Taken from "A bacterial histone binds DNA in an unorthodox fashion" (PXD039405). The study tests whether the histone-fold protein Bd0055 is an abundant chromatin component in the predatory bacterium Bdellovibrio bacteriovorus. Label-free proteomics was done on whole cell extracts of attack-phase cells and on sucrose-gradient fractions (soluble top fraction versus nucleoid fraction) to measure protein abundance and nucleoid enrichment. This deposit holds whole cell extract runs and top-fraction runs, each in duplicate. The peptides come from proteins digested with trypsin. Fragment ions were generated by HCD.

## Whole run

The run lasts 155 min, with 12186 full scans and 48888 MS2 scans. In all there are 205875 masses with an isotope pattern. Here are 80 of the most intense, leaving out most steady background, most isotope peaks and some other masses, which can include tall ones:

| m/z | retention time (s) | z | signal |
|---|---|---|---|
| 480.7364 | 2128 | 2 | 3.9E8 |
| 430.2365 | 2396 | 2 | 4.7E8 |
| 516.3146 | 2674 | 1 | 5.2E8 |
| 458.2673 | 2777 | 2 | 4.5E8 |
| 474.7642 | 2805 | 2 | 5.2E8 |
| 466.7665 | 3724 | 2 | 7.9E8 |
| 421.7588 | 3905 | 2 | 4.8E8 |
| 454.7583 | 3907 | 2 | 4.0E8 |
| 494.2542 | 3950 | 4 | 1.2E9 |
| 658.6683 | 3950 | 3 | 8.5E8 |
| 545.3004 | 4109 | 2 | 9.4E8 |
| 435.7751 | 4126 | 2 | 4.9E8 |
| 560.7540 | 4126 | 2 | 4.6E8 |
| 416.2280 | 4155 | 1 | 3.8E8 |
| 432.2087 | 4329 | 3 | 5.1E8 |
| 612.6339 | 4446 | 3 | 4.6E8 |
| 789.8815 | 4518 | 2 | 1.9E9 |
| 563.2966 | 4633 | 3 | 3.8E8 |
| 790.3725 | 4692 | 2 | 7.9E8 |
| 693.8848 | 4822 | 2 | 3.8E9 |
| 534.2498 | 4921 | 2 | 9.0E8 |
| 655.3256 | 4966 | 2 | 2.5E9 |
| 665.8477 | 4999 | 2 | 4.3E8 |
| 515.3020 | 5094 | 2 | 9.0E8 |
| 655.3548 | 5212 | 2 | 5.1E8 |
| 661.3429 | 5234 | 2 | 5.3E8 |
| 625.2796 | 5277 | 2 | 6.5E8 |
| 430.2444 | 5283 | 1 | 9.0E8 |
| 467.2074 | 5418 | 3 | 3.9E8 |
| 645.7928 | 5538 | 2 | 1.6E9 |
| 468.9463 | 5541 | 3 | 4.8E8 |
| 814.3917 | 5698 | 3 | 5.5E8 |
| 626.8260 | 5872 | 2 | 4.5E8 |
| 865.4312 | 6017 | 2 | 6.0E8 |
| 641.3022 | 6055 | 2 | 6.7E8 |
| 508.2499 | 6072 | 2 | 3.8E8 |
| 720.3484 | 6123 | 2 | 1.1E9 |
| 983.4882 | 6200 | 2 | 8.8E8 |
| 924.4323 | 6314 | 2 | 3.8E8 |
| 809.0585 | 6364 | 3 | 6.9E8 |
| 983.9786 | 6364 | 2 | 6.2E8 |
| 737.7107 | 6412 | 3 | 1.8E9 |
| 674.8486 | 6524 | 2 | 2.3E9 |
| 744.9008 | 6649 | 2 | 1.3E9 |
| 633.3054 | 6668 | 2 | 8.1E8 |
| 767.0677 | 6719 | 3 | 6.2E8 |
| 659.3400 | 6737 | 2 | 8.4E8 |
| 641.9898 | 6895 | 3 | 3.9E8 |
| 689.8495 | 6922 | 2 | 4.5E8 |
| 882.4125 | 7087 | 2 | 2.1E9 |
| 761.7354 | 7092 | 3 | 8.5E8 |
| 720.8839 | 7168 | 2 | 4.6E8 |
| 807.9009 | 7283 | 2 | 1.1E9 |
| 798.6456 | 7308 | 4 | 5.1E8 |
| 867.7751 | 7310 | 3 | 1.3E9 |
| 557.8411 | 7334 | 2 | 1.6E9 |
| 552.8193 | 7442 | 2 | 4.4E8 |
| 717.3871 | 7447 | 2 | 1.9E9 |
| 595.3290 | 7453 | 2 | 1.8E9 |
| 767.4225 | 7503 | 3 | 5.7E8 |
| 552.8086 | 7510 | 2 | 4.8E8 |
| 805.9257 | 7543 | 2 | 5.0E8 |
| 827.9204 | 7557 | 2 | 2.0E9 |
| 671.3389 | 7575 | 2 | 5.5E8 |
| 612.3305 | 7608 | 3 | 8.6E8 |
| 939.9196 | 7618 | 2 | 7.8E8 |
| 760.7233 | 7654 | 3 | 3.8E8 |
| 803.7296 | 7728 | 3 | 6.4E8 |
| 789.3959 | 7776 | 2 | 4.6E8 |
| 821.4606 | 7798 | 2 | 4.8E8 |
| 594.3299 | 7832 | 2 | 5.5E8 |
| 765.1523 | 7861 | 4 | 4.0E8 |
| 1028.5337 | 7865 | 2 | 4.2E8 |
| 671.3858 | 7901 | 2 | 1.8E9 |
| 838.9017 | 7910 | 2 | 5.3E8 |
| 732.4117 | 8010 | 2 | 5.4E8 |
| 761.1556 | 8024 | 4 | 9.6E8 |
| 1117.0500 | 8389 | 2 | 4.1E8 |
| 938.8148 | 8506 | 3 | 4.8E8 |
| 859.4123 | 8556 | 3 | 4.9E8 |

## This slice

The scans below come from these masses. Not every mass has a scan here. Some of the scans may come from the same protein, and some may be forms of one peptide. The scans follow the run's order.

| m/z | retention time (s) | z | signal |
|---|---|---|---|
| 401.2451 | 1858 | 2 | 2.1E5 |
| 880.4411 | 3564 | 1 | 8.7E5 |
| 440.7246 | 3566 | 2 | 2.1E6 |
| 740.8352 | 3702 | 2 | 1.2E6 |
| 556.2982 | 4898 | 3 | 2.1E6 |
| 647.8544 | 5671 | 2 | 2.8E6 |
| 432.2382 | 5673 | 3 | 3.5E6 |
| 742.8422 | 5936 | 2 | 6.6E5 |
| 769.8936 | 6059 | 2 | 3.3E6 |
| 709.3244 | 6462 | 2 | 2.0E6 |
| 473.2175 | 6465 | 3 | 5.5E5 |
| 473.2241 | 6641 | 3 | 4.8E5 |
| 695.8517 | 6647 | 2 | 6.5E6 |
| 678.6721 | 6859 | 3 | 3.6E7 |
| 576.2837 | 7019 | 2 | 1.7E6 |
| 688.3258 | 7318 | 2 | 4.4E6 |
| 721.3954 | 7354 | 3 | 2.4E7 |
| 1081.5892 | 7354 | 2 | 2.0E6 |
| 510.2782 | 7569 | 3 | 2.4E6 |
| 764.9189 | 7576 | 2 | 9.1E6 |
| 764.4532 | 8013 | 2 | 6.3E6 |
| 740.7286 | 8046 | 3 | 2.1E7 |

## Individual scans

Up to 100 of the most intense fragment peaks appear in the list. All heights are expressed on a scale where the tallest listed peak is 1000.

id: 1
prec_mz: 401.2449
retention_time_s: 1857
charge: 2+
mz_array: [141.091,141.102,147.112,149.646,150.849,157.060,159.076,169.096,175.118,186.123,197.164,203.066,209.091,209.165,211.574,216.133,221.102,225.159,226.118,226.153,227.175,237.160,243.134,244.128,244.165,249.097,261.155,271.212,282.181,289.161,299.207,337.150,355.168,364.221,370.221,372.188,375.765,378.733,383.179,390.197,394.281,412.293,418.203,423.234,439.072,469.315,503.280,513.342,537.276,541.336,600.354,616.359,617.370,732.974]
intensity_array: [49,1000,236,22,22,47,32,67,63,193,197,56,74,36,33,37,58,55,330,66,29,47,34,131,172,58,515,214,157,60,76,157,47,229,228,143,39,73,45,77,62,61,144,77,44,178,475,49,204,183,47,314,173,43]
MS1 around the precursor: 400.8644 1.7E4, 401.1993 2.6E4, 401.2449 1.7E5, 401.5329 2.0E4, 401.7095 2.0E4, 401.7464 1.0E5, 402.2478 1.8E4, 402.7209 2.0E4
Proposed peptides: {"AVKIENK": "less likely", "GIKIENK": "less likely"}
Fragment assignments under the best match:
mz,ion
147.112,y1
244.128,y2-NH3
261.155,y2
271.212,a3
282.181,b3-NH3
299.207,b3
372.188,y3-H2O
390.197,y3
394.281,b4-H2O
412.293,b4
503.280,y4
541.336,b5

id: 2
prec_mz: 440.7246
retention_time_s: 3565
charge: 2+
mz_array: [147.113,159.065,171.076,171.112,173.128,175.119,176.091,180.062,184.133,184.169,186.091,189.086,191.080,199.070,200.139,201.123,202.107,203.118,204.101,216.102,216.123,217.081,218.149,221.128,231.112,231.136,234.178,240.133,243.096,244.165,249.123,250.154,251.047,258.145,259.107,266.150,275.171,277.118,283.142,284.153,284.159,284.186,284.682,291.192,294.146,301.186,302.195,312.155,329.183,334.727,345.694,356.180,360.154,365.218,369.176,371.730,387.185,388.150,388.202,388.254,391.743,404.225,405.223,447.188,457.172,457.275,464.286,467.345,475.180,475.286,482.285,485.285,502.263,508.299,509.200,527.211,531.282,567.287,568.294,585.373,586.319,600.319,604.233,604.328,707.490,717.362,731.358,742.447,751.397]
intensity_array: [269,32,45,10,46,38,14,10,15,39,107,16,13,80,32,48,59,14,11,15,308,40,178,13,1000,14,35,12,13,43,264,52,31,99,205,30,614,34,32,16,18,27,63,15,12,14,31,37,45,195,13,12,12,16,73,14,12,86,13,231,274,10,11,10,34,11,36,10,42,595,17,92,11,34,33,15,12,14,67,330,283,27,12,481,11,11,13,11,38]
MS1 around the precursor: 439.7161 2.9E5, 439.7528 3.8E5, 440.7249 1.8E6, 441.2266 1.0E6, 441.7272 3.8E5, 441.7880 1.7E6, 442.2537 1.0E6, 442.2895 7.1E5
Proposed peptides: {"EFESLGAK": "almost certain"}
Fragment assignments:
mz,ion
147.113,y1
171.112,LG internal
189.086,ES-CO internal
199.070,ES-H2O internal
200.139,y2-H2O
201.123,y2-NH3
217.081,ES internal
218.149,y2
249.123,a2
258.145,y3-NH3
259.107,b2-H2O
275.171,y3
277.118,b2
329.183,SLGA internal
387.185,ESLG internal
388.150,b3-H2O
388.254,y4
457.275,y5-H2O
475.180,b4-H2O
475.286,y5
586.319,y6-H2O
604.328,y6
751.397,y7

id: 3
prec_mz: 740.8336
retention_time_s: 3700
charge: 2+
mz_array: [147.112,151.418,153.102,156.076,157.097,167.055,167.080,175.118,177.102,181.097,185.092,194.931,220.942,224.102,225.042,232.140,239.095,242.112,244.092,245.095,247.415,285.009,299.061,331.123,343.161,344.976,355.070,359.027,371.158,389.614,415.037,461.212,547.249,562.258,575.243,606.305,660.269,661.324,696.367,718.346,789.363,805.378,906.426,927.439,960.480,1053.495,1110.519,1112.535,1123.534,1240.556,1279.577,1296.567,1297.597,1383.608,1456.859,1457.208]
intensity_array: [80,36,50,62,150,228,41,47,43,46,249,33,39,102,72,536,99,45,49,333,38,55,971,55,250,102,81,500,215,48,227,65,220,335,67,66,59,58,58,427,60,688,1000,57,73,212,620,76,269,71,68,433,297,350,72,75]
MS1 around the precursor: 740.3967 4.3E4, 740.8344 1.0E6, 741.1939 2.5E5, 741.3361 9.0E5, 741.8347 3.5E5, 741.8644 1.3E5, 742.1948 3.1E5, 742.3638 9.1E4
Proposed peptides: no confident match

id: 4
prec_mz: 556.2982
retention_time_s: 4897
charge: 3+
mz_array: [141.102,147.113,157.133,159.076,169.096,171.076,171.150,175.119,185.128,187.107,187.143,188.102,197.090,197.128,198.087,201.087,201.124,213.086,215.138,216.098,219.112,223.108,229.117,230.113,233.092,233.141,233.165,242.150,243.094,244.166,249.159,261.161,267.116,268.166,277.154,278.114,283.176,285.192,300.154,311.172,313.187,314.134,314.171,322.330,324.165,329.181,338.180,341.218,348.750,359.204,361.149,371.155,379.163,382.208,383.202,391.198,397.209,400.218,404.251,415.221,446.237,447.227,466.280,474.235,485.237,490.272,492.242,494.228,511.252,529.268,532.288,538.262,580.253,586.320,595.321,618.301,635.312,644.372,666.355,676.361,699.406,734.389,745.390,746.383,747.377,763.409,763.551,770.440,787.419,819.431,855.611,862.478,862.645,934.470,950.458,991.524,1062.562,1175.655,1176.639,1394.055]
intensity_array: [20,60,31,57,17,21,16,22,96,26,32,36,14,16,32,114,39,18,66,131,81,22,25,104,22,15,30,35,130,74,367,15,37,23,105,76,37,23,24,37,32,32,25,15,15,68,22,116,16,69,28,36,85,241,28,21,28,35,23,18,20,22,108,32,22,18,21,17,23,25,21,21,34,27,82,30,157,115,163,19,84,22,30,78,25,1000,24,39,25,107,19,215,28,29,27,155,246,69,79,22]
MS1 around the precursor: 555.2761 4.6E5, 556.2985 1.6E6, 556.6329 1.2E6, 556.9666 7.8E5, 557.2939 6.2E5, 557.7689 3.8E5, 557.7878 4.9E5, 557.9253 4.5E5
Proposed peptides: {"IYNTLAEVPAEYRK": "almost certain"}
Fragment assignments:
mz,ion
141.102,PA-CO internal
147.113,y1
157.133,LA-CO internal
169.096,PA internal
185.128,LA internal
187.143,TL-CO internal
188.102,NT-CO internal
197.128,VP internal
198.087,NT-H2O internal
201.087,AE internal
201.124,EV-CO internal
215.138,TL internal
216.098,NT internal
229.117,EV internal
249.159,a2
268.166,VPA internal
277.154,b2
278.114,YN internal
300.154,AEV internal
311.172,NTL-H2O internal
314.171,LAE internal
329.181,NTL internal
361.149,YNT-H2O internal
379.163,YNT internal
382.208,y6²⁺
391.198,b3
397.209,AEVP internal
400.218,NTLA internal
415.221,TLAE internal
466.280,y3
474.235,b4-H2O
492.242,b4
595.321,y4
666.355,y5
676.361,b6
745.390,y6-H2O
746.383,y6-NH3
763.409,y6
862.478,y7
991.524,y8
1062.562,y9
1175.655,y10

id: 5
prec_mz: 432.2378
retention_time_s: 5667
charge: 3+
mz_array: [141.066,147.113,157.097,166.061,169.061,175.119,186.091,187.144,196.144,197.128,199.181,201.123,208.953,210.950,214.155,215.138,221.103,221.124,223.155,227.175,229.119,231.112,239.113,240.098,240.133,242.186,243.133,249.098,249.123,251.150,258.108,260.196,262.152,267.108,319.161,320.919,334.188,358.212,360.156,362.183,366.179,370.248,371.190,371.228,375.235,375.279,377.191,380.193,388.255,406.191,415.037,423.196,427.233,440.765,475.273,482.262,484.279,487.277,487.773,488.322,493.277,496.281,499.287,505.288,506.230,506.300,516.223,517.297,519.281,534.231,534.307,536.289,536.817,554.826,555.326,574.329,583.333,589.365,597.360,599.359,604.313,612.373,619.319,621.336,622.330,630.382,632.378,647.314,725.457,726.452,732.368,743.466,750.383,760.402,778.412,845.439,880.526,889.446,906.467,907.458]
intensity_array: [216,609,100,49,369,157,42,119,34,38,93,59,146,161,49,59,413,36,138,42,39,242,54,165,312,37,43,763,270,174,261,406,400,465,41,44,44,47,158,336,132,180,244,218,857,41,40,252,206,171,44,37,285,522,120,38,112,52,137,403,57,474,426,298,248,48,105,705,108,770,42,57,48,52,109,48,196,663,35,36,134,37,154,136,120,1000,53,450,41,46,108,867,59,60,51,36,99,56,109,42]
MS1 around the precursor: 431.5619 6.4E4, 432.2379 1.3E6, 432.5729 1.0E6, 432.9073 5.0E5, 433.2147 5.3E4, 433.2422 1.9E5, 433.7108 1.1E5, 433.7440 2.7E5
Proposed peptides: {"EGVEHLLEQIK": "almost certain"}
Fragment assignments:
mz,ion
147.113,y1
157.097,GV internal
169.061,b2-H2O
199.181,LL-CO internal
201.123,VE-CO internal
215.138,LE-CO internal
223.155,HL-CO internal
227.175,LL internal
229.119,VE internal
239.113,EH-CO internal
240.098,EQ-H2O internal
242.186,y2-H2O
243.133,LE internal
249.098,EH-H2O internal
251.150,HL internal
258.108,EQ internal
260.196,y2
267.108,EH internal
362.183,EHL-H2O internal
366.179,VEH internal
371.190,LEQ internal
371.228,y3-NH3
380.193,EHL internal
388.255,y3
423.196,GVEH internal
440.765,y7²⁺
484.279,LLEQ internal
493.277,EHLL internal
496.281,y8-H2O²⁺
499.287,y4-H2O
505.288,y8²⁺
517.297,y4
534.231,b5-H2O
554.826,y9²⁺
574.329,y10-H2O²⁺
583.333,y10²⁺
612.373,y5-H2O
630.382,y5
647.314,b6-H2O
725.457,y6-H2O
743.466,y6
760.402,b7-H2O
778.412,b7
880.526,y7
889.446,b8-H2O
907.458,b8

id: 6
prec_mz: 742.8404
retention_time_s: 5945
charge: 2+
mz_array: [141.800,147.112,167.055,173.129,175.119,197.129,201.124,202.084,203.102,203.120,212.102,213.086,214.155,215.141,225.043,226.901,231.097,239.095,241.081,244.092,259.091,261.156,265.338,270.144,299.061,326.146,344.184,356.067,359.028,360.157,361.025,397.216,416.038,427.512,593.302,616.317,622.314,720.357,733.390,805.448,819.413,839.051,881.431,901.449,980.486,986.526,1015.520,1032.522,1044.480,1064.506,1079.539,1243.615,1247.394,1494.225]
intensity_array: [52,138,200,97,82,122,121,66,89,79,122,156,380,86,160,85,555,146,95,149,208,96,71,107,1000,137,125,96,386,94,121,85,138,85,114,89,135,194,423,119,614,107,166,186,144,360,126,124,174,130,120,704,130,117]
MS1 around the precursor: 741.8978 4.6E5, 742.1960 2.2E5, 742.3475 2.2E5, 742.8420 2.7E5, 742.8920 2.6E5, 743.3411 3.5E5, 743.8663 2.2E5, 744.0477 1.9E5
Proposed peptides: {"EEFAQM[Oxidation]PDFLNK": "highly likely"}
Fragment assignments:
mz,ion
147.112,y1
231.097,a2
241.081,b2-H2O
259.091,b2
261.156,y2
733.390,y6
1015.520,y9-CH4SO
1079.539,y9

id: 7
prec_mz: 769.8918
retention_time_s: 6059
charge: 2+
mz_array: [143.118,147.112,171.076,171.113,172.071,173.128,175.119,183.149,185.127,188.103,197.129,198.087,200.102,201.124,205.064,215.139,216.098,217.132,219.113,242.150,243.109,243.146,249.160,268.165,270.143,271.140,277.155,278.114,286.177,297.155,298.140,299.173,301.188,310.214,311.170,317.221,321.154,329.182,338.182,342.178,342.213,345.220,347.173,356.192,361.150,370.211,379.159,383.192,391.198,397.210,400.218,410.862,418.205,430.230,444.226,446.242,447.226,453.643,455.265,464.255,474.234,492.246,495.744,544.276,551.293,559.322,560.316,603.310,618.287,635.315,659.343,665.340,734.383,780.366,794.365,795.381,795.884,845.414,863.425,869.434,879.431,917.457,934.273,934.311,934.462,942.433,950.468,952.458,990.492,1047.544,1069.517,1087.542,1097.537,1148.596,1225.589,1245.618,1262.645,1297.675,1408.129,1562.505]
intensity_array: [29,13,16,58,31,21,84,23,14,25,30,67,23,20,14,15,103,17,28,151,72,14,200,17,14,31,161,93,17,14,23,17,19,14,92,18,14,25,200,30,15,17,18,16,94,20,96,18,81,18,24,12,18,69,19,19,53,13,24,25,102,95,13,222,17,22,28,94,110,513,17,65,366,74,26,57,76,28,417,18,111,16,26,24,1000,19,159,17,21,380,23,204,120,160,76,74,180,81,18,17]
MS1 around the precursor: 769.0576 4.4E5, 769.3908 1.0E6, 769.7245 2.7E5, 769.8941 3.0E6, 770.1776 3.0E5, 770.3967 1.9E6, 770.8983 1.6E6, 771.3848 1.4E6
Against scan 4, this peptide measures about 128.10 Da lighter. Shared peaks include that scan's b2, b3 and b4. Shifted by that mass: that scan's y3 to 338.182 (y2 here), y6 to 635.315 (y5 here), y7 to 734.383 (y6 here), y8 to 863.425 (y7 here), y9 to 934.462 (y8 here).
Proposed peptides: {"IYNTLAEVPAEYR": "highly likely"}
Fragment assignments:
mz,ion
175.119,y1
185.127,LA internal
188.103,NT-CO internal
197.129,VP internal
198.087,NT-H2O internal
215.139,TL internal
216.098,NT internal
249.160,a2
268.165,VPA internal
277.155,b2
278.114,YN internal
286.177,TLA internal
298.140,PAE internal
311.170,NTL-H2O internal
321.154,y2-NH3
329.182,NTL internal
338.182,y2
361.150,YNT-H2O internal
379.159,YNT internal
391.198,b3
397.210,AEVP internal
400.218,NTLA internal
474.234,b4-H2O
492.246,b4
618.287,y5-NH3
635.315,y5
659.343,b6-NH3
734.383,y6
845.414,y7-H2O
863.425,y7
934.462,y8
1047.544,y9
1148.596,y10
1245.618,y11-NH3
1262.645,y11

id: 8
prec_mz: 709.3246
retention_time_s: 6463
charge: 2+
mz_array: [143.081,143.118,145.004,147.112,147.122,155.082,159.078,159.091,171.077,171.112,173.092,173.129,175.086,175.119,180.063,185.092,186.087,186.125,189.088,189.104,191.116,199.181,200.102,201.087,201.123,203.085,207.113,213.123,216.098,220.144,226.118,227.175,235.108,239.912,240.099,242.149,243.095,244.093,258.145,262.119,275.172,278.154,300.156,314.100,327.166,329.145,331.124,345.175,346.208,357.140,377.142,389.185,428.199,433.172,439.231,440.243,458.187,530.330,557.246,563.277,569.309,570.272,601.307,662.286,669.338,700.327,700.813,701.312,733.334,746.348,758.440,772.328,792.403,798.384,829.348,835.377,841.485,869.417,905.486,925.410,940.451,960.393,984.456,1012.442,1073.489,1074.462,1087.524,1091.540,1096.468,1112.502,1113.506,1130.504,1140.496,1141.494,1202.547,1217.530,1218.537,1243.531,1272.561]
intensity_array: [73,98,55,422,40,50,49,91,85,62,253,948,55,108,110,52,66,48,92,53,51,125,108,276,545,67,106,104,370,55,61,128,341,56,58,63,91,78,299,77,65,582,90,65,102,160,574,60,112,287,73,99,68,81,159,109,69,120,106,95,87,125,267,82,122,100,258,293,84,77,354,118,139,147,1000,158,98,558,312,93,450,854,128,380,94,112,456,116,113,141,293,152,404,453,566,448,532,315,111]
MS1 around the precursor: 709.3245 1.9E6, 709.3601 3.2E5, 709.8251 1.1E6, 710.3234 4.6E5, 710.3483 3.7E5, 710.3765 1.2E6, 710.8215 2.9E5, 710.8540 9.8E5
Proposed peptides: {"SISGLMGSMDYTR": "almost certain"}
Fragment assignments:
mz,ion
173.129,a2
175.119,y1
201.123,b2
258.145,ISG internal
327.166,b4-H2O
345.175,b4
389.185,SGLM internal
439.231,y3
440.243,b5-H2O
557.246,y10-NH3²⁺
700.327,precursor-H2O²⁺
700.813,precursor-NH3²⁺
701.312,precursor-NH3²⁺ M+1
772.328,y6
829.348,y7
960.393,y8
1073.489,y9
1112.502,y10-H2O
1130.504,y10
1217.530,y11
1218.537,y11 M+1
1243.531,b12

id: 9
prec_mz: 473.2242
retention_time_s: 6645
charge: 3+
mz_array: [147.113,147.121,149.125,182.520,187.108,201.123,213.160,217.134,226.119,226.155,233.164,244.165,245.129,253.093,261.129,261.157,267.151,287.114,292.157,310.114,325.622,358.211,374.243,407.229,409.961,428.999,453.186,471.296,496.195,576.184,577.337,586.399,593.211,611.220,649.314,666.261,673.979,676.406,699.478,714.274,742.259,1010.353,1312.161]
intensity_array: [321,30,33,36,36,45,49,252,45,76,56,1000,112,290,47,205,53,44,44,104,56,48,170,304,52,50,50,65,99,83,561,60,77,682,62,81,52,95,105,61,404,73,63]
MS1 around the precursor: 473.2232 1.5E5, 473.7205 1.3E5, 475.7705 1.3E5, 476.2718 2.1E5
Proposed peptides: {"DHGWDMVGLYPK": "almost certain"}
Fragment assignments:
mz,ion
147.113,y1
226.155,y2-H2O
244.165,y2
253.093,b2
310.114,b3
407.229,y3
496.195,b4
577.337,y5
593.211,b5-H2O
611.220,b5
676.406,y6
742.259,b6

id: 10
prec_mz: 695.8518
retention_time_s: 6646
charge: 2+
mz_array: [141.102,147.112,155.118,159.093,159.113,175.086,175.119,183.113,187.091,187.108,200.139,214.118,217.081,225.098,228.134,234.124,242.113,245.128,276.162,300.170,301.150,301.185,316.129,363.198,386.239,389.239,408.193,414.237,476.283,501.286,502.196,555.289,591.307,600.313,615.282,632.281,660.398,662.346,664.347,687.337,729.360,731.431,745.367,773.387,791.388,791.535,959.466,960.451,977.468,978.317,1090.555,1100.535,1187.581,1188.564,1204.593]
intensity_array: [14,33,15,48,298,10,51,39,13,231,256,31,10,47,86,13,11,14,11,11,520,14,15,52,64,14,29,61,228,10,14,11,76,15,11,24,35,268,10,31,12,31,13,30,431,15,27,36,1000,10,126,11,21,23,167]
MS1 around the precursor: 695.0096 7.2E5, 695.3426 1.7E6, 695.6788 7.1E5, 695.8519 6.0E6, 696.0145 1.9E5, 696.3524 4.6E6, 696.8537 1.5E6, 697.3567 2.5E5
Proposed peptides: {"SVNIWEADLSTR": "almost certain"}
Fragment assignments:
mz,ion
159.093,imm W
159.113,a2
175.119,y1
187.108,b2
200.139,NI-CO internal
214.118,VN internal
228.134,NI internal
300.170,IW internal
301.150,b3
316.129,WE internal
363.198,y3
386.239,a4
414.237,b4
476.283,y4
502.196,WEAD internal
591.307,y5
600.313,b5
662.346,y6
687.337,precursor-NH3²⁺
729.360,b6
791.388,y7
959.466,y8-H2O
977.468,y8
1090.555,y9
1204.593,y10
Likely also present: SHPFYISGSDNFATAVIEK, charge 3, m/z 695.01; its peaks: y1 147.112, b2 225.098, y3 389.239, b5 632.281, y7 731.431, b6 745.367

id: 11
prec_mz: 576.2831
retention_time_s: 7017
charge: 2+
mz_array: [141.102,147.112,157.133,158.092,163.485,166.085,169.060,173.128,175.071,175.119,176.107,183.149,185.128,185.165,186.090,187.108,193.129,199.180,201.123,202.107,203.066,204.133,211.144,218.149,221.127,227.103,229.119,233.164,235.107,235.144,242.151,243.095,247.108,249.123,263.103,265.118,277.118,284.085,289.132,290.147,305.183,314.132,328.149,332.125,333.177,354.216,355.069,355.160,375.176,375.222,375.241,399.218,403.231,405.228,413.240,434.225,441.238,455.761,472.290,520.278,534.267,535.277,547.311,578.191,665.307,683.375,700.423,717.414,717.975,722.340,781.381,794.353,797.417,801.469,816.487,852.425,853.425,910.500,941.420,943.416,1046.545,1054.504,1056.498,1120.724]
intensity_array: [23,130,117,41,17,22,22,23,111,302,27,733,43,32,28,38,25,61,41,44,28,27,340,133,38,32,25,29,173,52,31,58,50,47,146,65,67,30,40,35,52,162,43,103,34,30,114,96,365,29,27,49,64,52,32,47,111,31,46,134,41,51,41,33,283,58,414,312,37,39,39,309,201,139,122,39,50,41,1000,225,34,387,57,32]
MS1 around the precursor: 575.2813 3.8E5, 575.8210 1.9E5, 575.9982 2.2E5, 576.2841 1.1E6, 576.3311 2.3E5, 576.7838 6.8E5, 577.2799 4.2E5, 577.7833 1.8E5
Proposed peptides: {"PLFEMEVMR": "almost certain"}
Fragment assignments:
mz,ion
158.092,y1-NH3
175.119,y1
183.149,a2
211.144,b2
289.132,y2-NH3
405.228,y3
534.267,y4
665.307,y5
794.353,y6
941.420,y7
1054.504,y8

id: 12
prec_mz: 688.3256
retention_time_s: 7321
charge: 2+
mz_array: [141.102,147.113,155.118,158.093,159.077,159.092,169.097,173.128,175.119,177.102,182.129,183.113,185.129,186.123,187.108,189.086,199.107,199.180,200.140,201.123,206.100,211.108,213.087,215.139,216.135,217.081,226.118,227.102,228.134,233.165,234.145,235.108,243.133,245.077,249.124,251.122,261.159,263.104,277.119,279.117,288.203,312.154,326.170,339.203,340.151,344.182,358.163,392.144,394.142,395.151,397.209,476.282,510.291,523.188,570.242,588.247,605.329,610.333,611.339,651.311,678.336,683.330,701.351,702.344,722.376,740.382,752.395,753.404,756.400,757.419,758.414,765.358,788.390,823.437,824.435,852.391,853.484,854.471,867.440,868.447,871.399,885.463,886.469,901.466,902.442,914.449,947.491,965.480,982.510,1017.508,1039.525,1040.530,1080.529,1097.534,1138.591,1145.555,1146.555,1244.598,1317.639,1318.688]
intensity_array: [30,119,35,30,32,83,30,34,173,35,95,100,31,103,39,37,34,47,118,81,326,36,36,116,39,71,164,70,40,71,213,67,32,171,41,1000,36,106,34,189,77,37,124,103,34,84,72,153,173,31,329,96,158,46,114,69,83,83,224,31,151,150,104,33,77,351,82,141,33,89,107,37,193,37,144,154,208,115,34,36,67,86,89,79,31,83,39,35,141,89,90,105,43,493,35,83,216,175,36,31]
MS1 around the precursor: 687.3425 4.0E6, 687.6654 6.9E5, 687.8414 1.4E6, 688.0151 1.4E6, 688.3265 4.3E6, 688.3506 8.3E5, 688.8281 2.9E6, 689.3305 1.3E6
Proposed peptides: {"MFDEIETLYSK": "almost certain"}
Fragment assignments:
mz,ion
147.113,y1
216.135,y2-H2O
234.145,y2
251.122,a2
279.117,b2
326.170,IET-H2O internal
340.151,DEI-H2O internal
344.182,IET internal
358.163,DEI internal
392.144,FDE internal
394.142,b3
397.209,y3
510.291,y4
523.188,b4
611.339,y5
722.376,y6-H2O
740.382,y6
965.480,y8-NH3
982.510,y8
1097.534,y9
1244.598,y10

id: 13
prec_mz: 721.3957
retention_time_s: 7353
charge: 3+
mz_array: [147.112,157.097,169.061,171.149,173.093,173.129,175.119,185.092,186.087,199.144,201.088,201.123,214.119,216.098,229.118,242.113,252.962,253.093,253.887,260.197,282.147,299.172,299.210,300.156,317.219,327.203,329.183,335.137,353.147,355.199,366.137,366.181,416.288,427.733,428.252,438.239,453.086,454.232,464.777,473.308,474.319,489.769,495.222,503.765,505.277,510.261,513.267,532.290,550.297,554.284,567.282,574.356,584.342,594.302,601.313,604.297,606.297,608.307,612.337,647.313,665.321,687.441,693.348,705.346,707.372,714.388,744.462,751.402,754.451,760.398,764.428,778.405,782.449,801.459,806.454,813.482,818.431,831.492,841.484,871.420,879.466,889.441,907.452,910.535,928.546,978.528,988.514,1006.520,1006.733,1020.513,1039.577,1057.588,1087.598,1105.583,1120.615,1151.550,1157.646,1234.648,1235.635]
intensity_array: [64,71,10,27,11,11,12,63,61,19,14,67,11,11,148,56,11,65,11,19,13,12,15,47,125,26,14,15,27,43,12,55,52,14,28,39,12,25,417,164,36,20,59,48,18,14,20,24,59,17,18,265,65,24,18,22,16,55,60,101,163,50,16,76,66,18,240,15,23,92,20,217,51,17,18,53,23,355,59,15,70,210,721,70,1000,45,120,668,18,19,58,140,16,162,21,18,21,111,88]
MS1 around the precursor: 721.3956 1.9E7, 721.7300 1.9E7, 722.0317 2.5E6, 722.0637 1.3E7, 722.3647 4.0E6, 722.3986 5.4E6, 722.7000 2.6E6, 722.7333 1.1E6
Proposed peptides: {"EAVLHDLEVVEPSGLTGVGLK": "almost certain"}
Fragment assignments:
mz,ion
147.112,y1
157.097,GV internal
171.149,VV-CO internal
173.093,a2
185.092,PS internal
199.144,VV internal
201.088,b2
201.123,DL-CO internal
214.119,GVG internal
229.118,DL internal
242.113,PSG internal
253.093,HD internal
260.197,y2
282.147,b3-H2O
299.210,y3-H2O
300.156,b3
317.219,y3
327.203,GVGL internal
329.183,GLTG internal
355.199,PSGL internal
416.288,y4
454.232,b8²⁺
464.777,y10²⁺
473.308,y5
495.222,HDLE internal
503.765,b9²⁺
513.267,PSGLTG internal
532.290,b5-H2O
550.297,b5
574.356,y6
647.313,b6-H2O
665.321,b6
687.441,y7
744.462,y8
760.398,b7-H2O
778.405,b7
813.482,y9-H2O
831.492,y9
889.441,b8-H2O
907.452,b8
910.535,y10-H2O
928.546,y10
978.528,a9
988.514,b9-H2O
1006.520,b9
1039.577,y11-H2O
1057.588,y11
1105.583,b10
Likely also present: GQLTGGSVVVDMTTITNEDVK, charge 3, m/z 722.03; its peaks: b2 186.087, b3 299.172, y5 604.297, y6 705.346, y7 818.431

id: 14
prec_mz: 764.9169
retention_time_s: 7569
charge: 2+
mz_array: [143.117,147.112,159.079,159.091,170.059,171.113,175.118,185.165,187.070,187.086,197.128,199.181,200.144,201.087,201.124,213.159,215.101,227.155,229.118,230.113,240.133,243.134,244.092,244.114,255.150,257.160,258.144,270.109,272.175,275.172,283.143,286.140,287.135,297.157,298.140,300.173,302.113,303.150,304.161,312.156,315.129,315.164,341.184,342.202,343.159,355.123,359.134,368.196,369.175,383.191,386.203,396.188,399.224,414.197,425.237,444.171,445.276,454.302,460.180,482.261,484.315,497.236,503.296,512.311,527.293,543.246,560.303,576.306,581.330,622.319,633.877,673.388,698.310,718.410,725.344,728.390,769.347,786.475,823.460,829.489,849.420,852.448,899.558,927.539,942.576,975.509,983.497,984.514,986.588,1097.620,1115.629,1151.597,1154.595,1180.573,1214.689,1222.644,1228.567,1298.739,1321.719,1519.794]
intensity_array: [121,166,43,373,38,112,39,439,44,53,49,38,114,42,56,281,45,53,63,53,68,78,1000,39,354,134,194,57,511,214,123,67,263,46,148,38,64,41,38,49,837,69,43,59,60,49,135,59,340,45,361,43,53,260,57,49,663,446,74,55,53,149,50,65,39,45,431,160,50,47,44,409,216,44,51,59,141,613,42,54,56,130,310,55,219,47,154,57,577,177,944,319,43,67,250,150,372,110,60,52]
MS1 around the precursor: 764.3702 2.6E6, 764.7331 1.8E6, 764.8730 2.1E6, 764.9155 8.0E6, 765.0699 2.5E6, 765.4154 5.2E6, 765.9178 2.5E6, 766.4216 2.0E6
Proposed peptides: {"AGDAVESIILDGIQK": "almost certain"}
Fragment assignments:
mz,ion
143.117,AV-CO internal
147.112,y1
171.113,AV internal
187.070,DA internal
201.124,SI internal
229.118,VE internal
244.092,b3
257.160,y2-H2O
258.144,y2-NH3
275.172,y2
286.140,DAV internal
287.135,a4
315.129,b4
342.202,ILD internal
343.159,GDAV internal
386.203,a5
396.188,b5-H2O
399.224,ILDG internal
414.197,b5
445.276,y4
543.246,b6
560.303,y5
673.388,y6
725.344,b8-H2O
786.475,y7
899.558,y8
986.588,y9
1097.620,y10-H2O
1115.629,y10
1214.689,y11

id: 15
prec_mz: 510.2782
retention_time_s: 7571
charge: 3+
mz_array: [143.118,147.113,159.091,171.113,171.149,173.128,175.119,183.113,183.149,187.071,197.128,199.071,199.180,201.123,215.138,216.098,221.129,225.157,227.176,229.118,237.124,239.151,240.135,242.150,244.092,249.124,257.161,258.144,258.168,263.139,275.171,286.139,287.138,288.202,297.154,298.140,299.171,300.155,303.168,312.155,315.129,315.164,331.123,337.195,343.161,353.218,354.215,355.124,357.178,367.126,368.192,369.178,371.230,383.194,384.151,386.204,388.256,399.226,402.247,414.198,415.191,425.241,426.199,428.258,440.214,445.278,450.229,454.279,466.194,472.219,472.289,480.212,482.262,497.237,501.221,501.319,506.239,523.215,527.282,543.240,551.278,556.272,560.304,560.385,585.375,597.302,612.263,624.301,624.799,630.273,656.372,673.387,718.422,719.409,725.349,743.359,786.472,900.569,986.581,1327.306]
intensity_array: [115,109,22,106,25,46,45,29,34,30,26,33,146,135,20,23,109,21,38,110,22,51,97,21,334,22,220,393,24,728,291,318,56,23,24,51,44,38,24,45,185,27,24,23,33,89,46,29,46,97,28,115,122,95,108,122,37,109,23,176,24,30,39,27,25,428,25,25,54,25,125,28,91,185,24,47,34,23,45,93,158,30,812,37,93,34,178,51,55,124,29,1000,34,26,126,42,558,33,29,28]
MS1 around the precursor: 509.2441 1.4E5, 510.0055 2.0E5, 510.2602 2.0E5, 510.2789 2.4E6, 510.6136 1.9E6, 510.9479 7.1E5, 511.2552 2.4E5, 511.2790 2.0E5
Same neutral mass as scan 14, in a different charge state and at about the same time. Shared peaks include that scan's b6, y1, y2, y4, y5, y6, y7 and y9.
Proposed peptides: {"AGDAVESIILDGIQK": "almost certain"}
Fragment assignments:
mz,ion
143.118,AV-CO internal
147.113,y1
171.113,AV internal
173.128,SI-CO internal
183.113,SI-H2O internal
187.071,DA internal
199.180,II-CO internal
201.123,SI internal
216.098,a3
227.176,II internal
229.118,VE internal
242.150,IQ internal
244.092,b3
257.161,y2-H2O
258.144,y2-NH3
275.171,y2
286.139,DAV internal
299.171,GIQ internal
300.155,AVE internal
315.129,b4
337.195,y6²⁺
343.161,GDAV internal
371.230,y3-NH3
386.204,a5
388.256,y3
399.226,ILDG internal
414.198,b5
445.278,y4
543.240,b6
560.304,y5
612.263,b7-H2O
630.273,b7
673.387,y6
725.349,b8-H2O
743.359,b8
786.472,y7
986.581,y9

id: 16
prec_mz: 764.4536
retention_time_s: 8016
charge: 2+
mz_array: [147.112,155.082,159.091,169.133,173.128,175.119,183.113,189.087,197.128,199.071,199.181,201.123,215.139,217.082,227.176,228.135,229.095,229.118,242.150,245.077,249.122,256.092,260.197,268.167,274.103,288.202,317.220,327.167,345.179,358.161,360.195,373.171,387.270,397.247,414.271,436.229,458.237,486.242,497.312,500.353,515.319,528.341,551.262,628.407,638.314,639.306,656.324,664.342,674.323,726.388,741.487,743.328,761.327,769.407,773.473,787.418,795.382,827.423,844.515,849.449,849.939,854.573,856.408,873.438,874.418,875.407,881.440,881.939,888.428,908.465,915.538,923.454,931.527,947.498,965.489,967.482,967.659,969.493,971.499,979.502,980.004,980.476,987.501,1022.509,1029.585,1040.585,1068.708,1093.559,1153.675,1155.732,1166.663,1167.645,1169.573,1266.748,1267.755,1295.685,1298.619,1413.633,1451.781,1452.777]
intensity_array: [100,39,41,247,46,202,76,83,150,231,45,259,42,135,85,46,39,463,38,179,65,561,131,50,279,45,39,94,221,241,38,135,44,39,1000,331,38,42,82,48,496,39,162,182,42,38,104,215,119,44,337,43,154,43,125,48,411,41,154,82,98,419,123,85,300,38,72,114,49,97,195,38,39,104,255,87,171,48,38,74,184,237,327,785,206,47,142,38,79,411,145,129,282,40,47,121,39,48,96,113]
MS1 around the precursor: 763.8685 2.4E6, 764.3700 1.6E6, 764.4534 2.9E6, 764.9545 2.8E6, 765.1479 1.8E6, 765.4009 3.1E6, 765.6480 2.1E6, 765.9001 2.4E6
Proposed peptides: {"DTGVSTLLLITPGIK": "almost certain"}
Fragment assignments:
mz,ion
147.112,y1
189.087,a2
199.071,b2-H2O
217.082,b2
256.092,b3-H2O
260.197,y2
268.167,PGI internal
274.103,b3
317.220,y3
345.179,a4
373.171,b4
397.247,y4-NH3
414.271,y4
497.312,y5-H2O
515.319,y5
628.407,y6
656.324,b7-H2O
741.487,y7
769.407,b8-H2O
787.418,b8
854.573,y8
967.659,y9
1068.708,y10
1155.732,y11

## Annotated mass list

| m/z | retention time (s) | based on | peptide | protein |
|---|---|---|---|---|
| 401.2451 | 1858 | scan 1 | AVKIENK (only a guess) | - |
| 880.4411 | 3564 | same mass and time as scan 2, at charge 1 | EFESLGAK | Probable short-chain dehydrogenase (Q6MIM4) |
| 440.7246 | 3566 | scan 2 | EFESLGAK | Probable short-chain dehydrogenase (Q6MIM4) |
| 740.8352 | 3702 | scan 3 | unassigned | - |
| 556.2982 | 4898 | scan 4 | IYNTLAEVPAEYRK | CoA-binding domain-containing protein (Q6MH94) |
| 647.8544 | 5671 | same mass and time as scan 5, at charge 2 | EGVEHLLEQIK | Probable short-chain dehydrogenase (Q6MIM4) |
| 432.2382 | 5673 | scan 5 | EGVEHLLEQIK | Probable short-chain dehydrogenase (Q6MIM4) |
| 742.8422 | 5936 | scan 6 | EEFAQM[Oxidation]PDFLNK | pth |
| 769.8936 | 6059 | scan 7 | IYNTLAEVPAEYR | CoA-binding domain-containing protein (Q6MH94) |
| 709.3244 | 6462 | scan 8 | SISGLMGSMDYTR | pth |
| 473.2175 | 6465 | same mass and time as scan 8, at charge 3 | SISGLMGSMDYTR | pth |
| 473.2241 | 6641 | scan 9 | DHGWDMVGLYPK | CoA-binding domain-containing protein (Q6MH94) |
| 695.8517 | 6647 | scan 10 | SVNIWEADLSTR | Probable short-chain dehydrogenase (Q6MIM4) |
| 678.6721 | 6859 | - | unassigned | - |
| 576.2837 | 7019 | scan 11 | PLFEMEVMR | Probable short-chain dehydrogenase (Q6MIM4) |
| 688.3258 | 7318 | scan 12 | MFDEIETLYSK | Probable short-chain dehydrogenase (Q6MIM4) |
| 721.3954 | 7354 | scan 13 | EAVLHDLEVVEPSGLTGVGLK | Probable short-chain dehydrogenase (Q6MIM4) |
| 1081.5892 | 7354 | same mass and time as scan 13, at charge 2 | EAVLHDLEVVEPSGLTGVGLK | Probable short-chain dehydrogenase (Q6MIM4) |
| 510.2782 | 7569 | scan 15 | AGDAVESIILDGIQK | pth |
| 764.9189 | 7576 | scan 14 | AGDAVESIILDGIQK | pth |
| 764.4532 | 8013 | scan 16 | DTGVSTLLLITPGIK | Probable short-chain dehydrogenase (Q6MIM4) |
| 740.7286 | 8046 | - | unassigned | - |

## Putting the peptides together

- Scans 2, 5, 10, 11, 12, 13 and 16: 7 peptides of Probable short-chain dehydrogenase (Bd3130, Q6MIM4). These scans cover residues 46-76, 171-185, 188-198, 218-238 and 245-253 of its 258 residues.
- Scans 4, 7 and 9: 3 peptides of CoA-binding domain-containing protein (Bd3659, Q6MH94). These scans cover residues 40-51 and 60-73 of its 136 residues.
- Scans 6, 8, 14 and 15: 3 peptides of Peptidyl-tRNA hydrolase (pth, Q6MJR3). These scans cover residues 116-128 and 154-180 of its 187 residues.